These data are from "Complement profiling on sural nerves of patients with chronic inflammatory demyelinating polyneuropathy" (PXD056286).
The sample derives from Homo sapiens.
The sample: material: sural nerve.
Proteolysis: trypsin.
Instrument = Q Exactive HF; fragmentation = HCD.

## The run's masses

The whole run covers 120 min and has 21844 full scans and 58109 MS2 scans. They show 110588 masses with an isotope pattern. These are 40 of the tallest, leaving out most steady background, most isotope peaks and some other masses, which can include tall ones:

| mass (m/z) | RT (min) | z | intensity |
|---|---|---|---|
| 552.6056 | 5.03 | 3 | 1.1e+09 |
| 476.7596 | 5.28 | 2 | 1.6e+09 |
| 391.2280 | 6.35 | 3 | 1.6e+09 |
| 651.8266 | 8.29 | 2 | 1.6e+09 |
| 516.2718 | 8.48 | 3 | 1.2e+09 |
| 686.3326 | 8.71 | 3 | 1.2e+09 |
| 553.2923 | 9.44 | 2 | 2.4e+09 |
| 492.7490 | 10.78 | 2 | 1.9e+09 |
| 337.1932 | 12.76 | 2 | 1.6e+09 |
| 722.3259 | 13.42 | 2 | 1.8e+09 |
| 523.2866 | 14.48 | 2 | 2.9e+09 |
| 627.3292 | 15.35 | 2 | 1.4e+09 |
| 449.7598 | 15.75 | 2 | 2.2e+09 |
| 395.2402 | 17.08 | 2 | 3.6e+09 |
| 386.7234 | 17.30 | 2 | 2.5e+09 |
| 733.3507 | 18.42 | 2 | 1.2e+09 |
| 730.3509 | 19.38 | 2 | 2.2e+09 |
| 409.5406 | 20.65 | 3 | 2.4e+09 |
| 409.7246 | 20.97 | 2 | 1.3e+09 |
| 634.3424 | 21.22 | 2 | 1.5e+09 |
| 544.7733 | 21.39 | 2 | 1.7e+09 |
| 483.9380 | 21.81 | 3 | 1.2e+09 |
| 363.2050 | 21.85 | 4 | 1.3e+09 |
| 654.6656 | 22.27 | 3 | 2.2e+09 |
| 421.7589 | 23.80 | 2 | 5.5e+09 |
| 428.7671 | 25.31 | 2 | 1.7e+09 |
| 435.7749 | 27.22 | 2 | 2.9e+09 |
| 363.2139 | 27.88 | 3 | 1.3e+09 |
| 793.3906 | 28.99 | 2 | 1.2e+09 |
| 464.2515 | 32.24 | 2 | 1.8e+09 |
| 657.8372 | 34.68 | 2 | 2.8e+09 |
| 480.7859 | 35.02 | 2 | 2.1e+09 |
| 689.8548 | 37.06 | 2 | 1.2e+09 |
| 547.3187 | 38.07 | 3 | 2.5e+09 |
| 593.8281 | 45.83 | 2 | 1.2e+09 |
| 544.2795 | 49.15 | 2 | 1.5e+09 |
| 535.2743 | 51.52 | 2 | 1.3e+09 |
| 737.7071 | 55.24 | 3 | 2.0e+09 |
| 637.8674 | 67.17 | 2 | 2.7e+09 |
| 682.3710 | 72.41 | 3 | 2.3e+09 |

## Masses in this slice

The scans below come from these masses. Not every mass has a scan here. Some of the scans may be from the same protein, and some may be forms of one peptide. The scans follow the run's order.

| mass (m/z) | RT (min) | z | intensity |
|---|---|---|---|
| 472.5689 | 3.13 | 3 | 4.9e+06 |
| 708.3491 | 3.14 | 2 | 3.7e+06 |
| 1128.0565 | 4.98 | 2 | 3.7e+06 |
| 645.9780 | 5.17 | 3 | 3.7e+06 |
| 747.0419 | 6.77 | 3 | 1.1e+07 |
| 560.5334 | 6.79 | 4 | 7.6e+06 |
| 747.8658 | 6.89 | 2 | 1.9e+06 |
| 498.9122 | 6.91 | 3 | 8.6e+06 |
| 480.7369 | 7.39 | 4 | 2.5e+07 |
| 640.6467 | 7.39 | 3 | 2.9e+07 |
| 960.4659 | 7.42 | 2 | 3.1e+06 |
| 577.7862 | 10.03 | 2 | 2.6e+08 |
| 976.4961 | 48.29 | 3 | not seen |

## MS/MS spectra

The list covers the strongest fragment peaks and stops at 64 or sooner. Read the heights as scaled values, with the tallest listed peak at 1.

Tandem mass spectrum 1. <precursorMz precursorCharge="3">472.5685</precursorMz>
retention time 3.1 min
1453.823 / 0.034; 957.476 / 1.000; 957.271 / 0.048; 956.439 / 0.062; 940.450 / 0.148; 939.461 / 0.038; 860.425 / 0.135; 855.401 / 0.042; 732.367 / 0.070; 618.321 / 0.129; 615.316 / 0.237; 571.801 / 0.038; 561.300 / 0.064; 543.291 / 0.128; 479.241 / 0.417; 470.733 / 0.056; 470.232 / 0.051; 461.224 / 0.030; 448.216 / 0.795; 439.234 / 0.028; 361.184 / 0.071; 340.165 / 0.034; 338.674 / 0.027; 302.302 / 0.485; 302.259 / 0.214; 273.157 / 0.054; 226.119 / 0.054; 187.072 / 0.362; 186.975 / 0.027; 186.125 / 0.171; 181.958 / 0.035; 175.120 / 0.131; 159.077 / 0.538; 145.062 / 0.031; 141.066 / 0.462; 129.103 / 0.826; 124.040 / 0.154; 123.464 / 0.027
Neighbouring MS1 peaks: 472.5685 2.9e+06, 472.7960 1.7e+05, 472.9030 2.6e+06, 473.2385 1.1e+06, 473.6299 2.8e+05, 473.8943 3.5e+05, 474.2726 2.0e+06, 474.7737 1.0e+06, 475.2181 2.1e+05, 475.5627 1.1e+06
Likeliest peptide: GESGKPGANGLSGER
Confidence: firm, 99%
Fragment ions: 145.062: SG internal, 159.077: a2, 175.120: y1, 186.125: GK internal, 187.072: b2, 226.119: PGA internal, 273.157: SGK internal, 340.165: PGAN internal, 361.184: y3, 448.216: y4, 470.733: y10-NH3²⁺, 479.241: y10²⁺, 543.291: y11²⁺, 561.300: y5, 571.801: y12²⁺, 615.316: y13²⁺, 618.321: y6, 732.367: y7, 855.401: b10, 860.425: y9, 939.461: y10-H2O, 940.450: y10-NH3, 957.476: y10

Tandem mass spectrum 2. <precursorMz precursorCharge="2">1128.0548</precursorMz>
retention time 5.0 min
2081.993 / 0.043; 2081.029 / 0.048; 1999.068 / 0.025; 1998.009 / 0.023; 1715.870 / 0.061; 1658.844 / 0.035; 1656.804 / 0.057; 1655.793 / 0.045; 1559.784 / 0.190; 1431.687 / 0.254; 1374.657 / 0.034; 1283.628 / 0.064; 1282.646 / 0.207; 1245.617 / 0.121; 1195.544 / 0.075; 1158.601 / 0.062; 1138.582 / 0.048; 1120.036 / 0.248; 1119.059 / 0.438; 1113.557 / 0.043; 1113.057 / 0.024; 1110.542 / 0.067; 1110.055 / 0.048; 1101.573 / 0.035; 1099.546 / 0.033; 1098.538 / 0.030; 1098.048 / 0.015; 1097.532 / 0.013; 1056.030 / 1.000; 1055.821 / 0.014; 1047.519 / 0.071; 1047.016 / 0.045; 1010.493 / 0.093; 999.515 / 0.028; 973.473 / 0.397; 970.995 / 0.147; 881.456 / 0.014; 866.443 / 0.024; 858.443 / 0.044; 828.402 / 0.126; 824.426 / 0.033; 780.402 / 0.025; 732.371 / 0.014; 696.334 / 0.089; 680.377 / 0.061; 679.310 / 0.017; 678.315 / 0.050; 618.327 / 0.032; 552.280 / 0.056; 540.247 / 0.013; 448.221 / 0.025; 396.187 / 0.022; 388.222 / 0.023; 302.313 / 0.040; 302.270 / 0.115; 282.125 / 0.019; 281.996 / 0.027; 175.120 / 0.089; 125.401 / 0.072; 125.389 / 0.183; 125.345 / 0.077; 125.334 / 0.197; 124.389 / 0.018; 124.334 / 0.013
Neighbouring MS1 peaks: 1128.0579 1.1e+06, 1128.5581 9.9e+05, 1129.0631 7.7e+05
Compared with scan 1, this peptide measures about 839.41 Da heavier. Recurring here: that scan's y1, y4, y6 and y7.
Likeliest peptide: GSP(ox)GPQGVKGESGKP(ox)GANGLSGER
Confidence: fair, 75%
Other candidates: something else [speculative, 25%]
Fragment ions: 175.120: y1, 396.187: P(ox)GPQ internal, 448.221: y4, 540.247: b6, 552.280: P(ox)GPQGV internal, 618.327: y6, 678.315: b8-H2O, 679.310: b8-NH3, 696.334: b8, 732.371: y7, 780.402: y16²⁺, 824.426: b9, 858.443: y18²⁺, 881.456: b10, 970.995: y20²⁺, 973.473: y10, 999.515: y21²⁺, 1010.493: b11, 1047.016: y22-H2O²⁺, 1047.519: y22-NH3²⁺, 1056.030: y22²⁺, 1097.532: b12, 1099.546: y23²⁺, 1101.573: y11, 1119.059: precursor-H2O²⁺, 1158.601: y12, 1245.617: y13, 1282.646: b14, 1374.657: y14, 1431.687: y15, 1559.784: y16, 1658.844: y17, 1715.870: y18, 1998.009: y21, 2081.029: b23

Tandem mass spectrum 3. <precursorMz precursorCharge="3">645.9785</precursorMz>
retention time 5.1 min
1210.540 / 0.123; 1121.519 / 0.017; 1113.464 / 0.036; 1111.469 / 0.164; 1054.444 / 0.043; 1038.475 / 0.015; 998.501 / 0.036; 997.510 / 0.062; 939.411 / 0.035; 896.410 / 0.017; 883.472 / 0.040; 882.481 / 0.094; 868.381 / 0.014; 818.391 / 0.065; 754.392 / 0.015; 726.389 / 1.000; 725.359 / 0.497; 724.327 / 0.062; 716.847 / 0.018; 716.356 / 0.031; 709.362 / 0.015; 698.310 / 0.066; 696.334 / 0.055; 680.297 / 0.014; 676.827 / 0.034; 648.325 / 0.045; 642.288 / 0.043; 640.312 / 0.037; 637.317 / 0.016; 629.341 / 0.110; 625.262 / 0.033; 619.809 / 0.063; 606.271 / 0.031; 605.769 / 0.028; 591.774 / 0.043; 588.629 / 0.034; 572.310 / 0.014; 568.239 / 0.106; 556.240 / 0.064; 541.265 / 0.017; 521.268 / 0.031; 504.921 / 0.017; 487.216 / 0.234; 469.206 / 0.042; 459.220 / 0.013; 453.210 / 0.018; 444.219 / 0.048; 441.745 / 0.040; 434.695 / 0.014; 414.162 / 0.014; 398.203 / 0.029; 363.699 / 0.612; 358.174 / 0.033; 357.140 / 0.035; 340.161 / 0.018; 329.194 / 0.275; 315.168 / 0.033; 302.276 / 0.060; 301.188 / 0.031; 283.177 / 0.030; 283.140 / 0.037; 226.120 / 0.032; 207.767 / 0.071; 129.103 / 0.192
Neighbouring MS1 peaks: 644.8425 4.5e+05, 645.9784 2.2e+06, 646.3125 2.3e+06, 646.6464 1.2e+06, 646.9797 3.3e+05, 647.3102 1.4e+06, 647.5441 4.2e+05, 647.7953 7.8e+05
Likeliest peptide: GDKGEPGGP(ox)GADGVPGKDGPR
Confidence: fair, 75%
Other candidates: something else [speculative, 25%]
Fragment ions: 283.140: b3-H2O, 283.177: PGK internal, 315.168: y6²⁺, 329.194: y3, 340.161: b4-H2O, 357.140: P(ox)GAD internal, 358.174: b4, 363.699: y7²⁺, 398.203: PGKD internal, 414.162: P(ox)GADG internal, 434.695: b10²⁺, 441.745: y9²⁺, 444.219: y4, 453.210: PGGP(ox)GA internal, 459.220: a5, 469.206: b5-H2O, 487.216: b5, 556.240: b13²⁺, 572.310: y5, 588.629: y19³⁺, 605.769: b14²⁺, 606.271: b14²⁺ 13C, 619.809: y13²⁺, 629.341: y6, 640.312: precursor-NH3³⁺, 648.325: y14²⁺, 676.827: y15²⁺, 680.297: b8-H2O, 698.310: b8, 709.362: y7-NH3, 716.356: y16-H2O²⁺, 716.847: y16-NH3²⁺, 725.359: y16²⁺, 726.389: y7, 818.391: y18²⁺, 868.381: b10, 882.481: y9, 939.411: b11, 997.510: y10, 1054.444: b12, 1111.469: b13, 1210.540: b14

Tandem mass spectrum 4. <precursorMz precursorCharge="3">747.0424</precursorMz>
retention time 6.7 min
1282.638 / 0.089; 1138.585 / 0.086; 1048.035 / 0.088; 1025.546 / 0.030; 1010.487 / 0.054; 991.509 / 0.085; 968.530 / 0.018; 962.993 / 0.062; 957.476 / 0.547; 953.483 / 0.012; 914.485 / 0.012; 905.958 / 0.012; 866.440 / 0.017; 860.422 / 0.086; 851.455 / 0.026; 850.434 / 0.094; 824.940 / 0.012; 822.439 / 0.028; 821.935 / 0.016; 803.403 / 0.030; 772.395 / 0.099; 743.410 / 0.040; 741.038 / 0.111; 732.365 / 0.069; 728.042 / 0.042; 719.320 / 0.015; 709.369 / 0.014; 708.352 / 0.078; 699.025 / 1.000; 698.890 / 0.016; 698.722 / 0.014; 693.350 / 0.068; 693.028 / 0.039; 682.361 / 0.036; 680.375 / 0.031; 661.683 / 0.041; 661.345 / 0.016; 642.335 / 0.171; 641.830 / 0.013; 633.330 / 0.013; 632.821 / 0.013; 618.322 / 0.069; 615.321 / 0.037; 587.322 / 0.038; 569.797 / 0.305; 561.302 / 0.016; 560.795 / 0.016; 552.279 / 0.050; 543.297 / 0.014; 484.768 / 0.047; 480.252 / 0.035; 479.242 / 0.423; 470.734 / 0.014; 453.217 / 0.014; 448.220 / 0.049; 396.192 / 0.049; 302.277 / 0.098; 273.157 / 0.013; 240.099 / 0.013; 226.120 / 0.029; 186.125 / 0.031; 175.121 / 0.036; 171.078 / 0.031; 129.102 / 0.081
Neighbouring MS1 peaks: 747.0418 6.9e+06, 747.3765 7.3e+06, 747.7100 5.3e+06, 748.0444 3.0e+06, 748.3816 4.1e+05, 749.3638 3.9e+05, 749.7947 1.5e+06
Against scan 1, this peptide measures about 823.42 Da heavier. Shared peaks include scan 1's y5, y6, y7, y9, y10, y10²⁺, y11²⁺ and y13²⁺. Moved by the same mass: scan 1's b2 to 1010.487 (b11 here).
Likeliest peptide: GSP(ox)GPQGVKGESGKPGANGLSGER
Confidence: good, 90%
Fragment ions: 171.078: P(ox)G internal, 175.121: y1, 186.125: KG internal, 226.120: PQ internal, 240.099: b3-H2O, 273.157: SGK internal, 396.192: P(ox)GPQ internal, 448.220: y4, 470.734: y10-NH3²⁺, 479.242: y10²⁺, 543.297: y11²⁺, 552.279: P(ox)GPQGV internal, 561.302: y5, 615.321: y13²⁺, 618.322: y6, 632.821: b14-H2O²⁺, 641.830: b14²⁺, 661.345: y21³⁺, 699.025: y22³⁺, 708.352: y15²⁺, 732.365: y7, 741.038: precursor-H2O³⁺, 772.395: y16²⁺, 803.403: y8, 821.935: y17²⁺, 822.439: y17²⁺ 13C, 850.434: y18²⁺, 860.422: y9, 905.958: y19-NH3²⁺, 914.485: y19²⁺, 957.476: y10, 962.993: y20²⁺, 991.509: y21²⁺, 1010.487: b11, 1048.035: y22²⁺, 1282.638: b14

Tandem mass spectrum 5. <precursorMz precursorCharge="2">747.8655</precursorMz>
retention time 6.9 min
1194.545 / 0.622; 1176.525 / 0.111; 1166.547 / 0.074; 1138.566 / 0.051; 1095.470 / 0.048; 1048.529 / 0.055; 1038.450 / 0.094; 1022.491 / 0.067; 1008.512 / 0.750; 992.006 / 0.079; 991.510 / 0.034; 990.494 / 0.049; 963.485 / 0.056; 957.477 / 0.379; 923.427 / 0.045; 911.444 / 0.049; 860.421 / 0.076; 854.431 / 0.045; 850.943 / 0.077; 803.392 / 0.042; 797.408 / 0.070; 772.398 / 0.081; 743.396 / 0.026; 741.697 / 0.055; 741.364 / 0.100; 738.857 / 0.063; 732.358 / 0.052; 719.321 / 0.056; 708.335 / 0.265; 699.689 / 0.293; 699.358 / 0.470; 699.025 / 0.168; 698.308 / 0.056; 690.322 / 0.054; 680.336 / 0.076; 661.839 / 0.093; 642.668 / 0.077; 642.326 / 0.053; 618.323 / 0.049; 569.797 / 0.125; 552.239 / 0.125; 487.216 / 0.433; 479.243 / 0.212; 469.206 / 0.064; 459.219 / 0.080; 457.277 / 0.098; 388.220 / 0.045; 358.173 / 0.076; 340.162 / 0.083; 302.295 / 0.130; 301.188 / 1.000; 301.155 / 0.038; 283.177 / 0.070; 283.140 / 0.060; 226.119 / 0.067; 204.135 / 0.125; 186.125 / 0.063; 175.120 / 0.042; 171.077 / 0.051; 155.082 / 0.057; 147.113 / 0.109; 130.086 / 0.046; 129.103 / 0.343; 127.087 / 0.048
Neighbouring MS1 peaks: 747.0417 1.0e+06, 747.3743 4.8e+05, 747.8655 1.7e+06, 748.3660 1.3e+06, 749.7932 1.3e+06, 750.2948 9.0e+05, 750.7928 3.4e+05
Likeliest peptide: GDKGEPGGPGADGVPGK
Confidence: firm, 99%
Fragment ions: 127.087: PG-CO internal, 129.103: y1-H2O, 130.086: y1-NH3, 147.113: y1, 155.082: PG internal, 186.125: y2-H2O, 204.135: y2, 226.119: PGA internal, 283.140: b3-H2O, 283.177: y3-H2O, 301.155: b3, 301.188: y3, 340.162: b4-H2O, 358.173: b4, 457.277: y5, 459.219: a5, 469.206: b5-H2O, 487.216: b5, 661.839: y15²⁺, 698.308: b8, 738.857: precursor-H2O²⁺, 797.408: y9, 854.431: y10, 923.427: b11, 990.494: y12-H2O, 1008.512: y12, 1038.450: b12, 1095.470: b13, 1166.547: a14, 1176.525: b14-H2O, 1194.545: b14

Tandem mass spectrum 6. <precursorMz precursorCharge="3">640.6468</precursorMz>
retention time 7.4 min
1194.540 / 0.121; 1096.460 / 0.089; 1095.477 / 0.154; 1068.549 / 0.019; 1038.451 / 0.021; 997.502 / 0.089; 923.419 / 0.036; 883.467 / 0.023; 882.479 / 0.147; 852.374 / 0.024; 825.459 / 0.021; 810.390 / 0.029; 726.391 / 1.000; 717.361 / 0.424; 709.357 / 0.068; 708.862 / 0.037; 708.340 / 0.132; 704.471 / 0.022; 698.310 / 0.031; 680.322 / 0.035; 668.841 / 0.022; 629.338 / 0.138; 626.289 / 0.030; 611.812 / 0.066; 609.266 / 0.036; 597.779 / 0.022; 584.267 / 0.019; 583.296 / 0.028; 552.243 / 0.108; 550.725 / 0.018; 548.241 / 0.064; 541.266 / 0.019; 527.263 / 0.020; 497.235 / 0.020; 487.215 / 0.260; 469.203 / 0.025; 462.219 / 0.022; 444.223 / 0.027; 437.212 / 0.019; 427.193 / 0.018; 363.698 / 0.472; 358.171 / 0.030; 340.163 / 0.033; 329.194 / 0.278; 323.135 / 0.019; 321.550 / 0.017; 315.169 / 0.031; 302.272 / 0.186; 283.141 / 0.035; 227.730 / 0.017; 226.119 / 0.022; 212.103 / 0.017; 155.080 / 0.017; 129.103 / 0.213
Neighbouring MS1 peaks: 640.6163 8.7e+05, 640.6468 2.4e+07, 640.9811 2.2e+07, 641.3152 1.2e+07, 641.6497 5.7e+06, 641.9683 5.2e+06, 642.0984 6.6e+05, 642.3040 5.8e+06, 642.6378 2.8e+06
Relative to scan 5, this peptide measures about 425.20 Da heavier. Shared peaks include scan 5's b4, b5, b8, b11, b12, b13 and b14. Shifted by that mass: scan 5's y2 to 629.338 (y6 here), y3 to 726.391 (y7 here), y5 to 882.479 (y9 here).
Likeliest peptide: GDKGEPGGPGADGVPGKDGPR
Confidence: firm, 99%
Fragment ions: 155.080: PG internal, 212.103: PGG internal, 226.119: PGA internal, 283.141: b3-H2O, 315.169: y6²⁺, 329.194: y3, 340.163: b4-H2O, 358.171: b4, 363.698: y7²⁺, 427.193: y4-NH3, 437.212: PGGPGA internal, 444.223: y4, 462.219: b11²⁺, 469.203: b5-H2O, 487.215: b5, 497.235: PGADGV internal, 548.241: b13²⁺, 583.296: y19³⁺, 584.267: b6, 597.779: b14²⁺, 611.812: y13²⁺, 629.338: y6, 668.841: y15²⁺, 698.310: b8, 709.357: y7-NH3, 717.361: y16²⁺, 726.391: y7, 810.390: y18²⁺, 825.459: y8, 852.374: b10, 882.479: y9, 923.419: b11, 997.502: y10, 1038.451: b12, 1068.549: y11, 1095.477: b13, 1194.540: b14

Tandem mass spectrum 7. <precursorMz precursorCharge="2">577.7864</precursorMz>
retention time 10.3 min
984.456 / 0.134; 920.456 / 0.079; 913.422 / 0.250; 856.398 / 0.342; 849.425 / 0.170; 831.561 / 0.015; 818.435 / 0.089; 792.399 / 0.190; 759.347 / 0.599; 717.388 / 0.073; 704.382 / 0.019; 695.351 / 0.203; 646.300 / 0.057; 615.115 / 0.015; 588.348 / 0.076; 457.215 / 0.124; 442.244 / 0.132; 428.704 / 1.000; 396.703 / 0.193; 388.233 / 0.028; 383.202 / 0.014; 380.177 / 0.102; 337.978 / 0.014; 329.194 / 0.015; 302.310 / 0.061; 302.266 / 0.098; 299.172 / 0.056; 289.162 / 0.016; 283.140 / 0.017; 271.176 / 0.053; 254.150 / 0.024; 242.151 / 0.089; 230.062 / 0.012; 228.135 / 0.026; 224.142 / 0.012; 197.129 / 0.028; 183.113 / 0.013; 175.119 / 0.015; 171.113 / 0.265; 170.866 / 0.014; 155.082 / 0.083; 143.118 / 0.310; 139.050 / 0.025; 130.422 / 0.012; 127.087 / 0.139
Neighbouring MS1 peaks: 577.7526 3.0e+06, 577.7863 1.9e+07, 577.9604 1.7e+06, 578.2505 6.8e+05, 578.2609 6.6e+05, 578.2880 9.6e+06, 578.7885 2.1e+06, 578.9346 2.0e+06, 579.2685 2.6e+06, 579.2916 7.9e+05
Likeliest peptide: GLAGPP(ox)GM(ox)P(ox)GPR
Confidence: fair, 75%
Other candidates: something else [speculative, 25%]
Fragment ions: 127.087: GP-CO internal, 143.118: a2, 155.082: GP internal, 171.113: b2, 175.119: y1, 224.142: b3-H2O, 242.151: b3, 271.176: a4, 299.172: b4, 329.194: y3, 380.177: y7²⁺, 396.703: y8-CH4SO²⁺, 428.704: y8²⁺, 442.244: y4, 457.215: y9²⁺, 646.300: y6, 695.351: y7-CH4SO, 759.347: y7, 792.399: y8-CH4SO, 849.425: y9-CH4SO, 856.398: y8, 913.422: y9, 920.456: y10-CH4SO, 984.456: y10

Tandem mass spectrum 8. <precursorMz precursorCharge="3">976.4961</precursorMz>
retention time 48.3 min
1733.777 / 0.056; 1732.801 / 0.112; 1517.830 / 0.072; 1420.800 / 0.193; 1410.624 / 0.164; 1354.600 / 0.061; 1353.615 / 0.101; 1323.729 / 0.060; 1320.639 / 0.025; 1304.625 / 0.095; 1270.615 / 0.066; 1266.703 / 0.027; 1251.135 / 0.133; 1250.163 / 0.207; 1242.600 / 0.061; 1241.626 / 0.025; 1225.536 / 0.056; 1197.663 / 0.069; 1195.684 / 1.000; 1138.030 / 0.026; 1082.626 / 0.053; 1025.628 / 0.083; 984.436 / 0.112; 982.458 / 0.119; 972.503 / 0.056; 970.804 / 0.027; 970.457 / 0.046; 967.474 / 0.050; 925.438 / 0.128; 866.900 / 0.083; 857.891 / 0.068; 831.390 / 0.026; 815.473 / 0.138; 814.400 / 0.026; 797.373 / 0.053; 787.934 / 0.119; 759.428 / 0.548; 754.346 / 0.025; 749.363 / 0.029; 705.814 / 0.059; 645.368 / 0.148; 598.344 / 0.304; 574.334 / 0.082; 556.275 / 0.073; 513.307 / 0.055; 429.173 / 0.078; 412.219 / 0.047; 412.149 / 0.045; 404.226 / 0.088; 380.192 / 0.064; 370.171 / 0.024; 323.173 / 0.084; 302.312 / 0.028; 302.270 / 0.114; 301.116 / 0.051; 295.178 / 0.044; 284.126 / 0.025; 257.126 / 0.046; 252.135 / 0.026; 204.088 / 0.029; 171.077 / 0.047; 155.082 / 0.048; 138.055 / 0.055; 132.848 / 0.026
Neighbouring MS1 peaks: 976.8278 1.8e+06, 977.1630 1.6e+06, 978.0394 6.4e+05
Likeliest peptide: GDAGQPGEKGSP(ox)GAQGPPGAP(ox)GPLGIAGITGAR
Confidence: fair, 70%
Other candidates: something else [speculative, 30%]
Fragment ions: 155.082: PG internal, 171.077: P(ox)G internal, 252.135: GPP internal, 257.126: AGQ internal, 284.126: PGE internal, 301.116: b4, 323.173: PPGA internal, 370.171: P(ox)GAQ internal, 380.192: QGPP internal, 404.226: y4, 412.149: b5-NH3, 412.219: PGEK internal, 429.173: b5, 513.307: y11²⁺, 556.275: PGEKGS internal, 574.334: y6, 598.344: y13²⁺, 645.368: y7, 705.814: b16²⁺, 754.346: b17²⁺, 759.428: y17²⁺, 787.934: y18²⁺, 815.473: y9, 831.390: b19²⁺, 857.891: b20-H2O²⁺, 866.900: b20²⁺, 970.804: precursor-NH3³⁺, 972.503: y22²⁺, 984.436: b11, 1025.628: y11, 1082.626: y12, 1195.684: y13, 1225.536: b14, 1241.626: y28-NH3²⁺, 1250.163: y28²⁺, 1266.703: y14, 1304.625: b30-NH3²⁺, 1323.729: y15, 1353.615: b15, 1410.624: b16, 1420.800: y16, 1517.830: y17, 1732.801: b20

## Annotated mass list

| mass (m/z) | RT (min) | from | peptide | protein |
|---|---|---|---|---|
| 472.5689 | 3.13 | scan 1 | GESGKPGANGLSGER | COL3A1 |
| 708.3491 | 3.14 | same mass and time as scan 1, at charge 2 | GESGKPGANGLSGER | COL3A1 |
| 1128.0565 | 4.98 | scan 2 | GSP(ox)GPQGVKGESGKP(ox)GANGLSGER (uncertain) | COL3A1, if the peptide is right |
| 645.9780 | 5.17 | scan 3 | GDKGEPGGP(ox)GADGVPGKDGPR (uncertain) | COL3A1, if the peptide is right |
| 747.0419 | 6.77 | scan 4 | GSP(ox)GPQGVKGESGKPGANGLSGER | COL3A1 |
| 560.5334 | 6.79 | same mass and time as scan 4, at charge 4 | GSP(ox)GPQGVKGESGKPGANGLSGER | COL3A1 |
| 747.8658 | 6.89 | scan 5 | GDKGEPGGPGADGVPGK | COL3A1 |
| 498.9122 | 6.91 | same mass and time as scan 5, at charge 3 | GDKGEPGGPGADGVPGK | COL3A1 |
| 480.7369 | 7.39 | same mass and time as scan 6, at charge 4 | GDKGEPGGPGADGVPGKDGPR | COL3A1 |
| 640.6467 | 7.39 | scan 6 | GDKGEPGGPGADGVPGKDGPR | COL3A1 |
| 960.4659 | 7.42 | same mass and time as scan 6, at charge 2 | GDKGEPGGPGADGVPGKDGPR | COL3A1 |
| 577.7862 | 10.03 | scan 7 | GLAGPP(ox)GM(ox)P(ox)GPR (uncertain) | COL3A1, if the peptide is right |
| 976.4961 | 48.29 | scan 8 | GDAGQPGEKGSP(ox)GAQGPPGAP(ox)GPLGIAGITGAR (uncertain) | COL3A1, if the peptide is right |

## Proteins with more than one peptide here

- Scans 1, 4, 5 and 6: 4 peptides of Collagen alpha-1(III) chain (COL3A1, P02461). These scans cover residues 741-761 and 969-992 of its 1466 residues. Scans 2, 3, 7 and 8 may belong here too.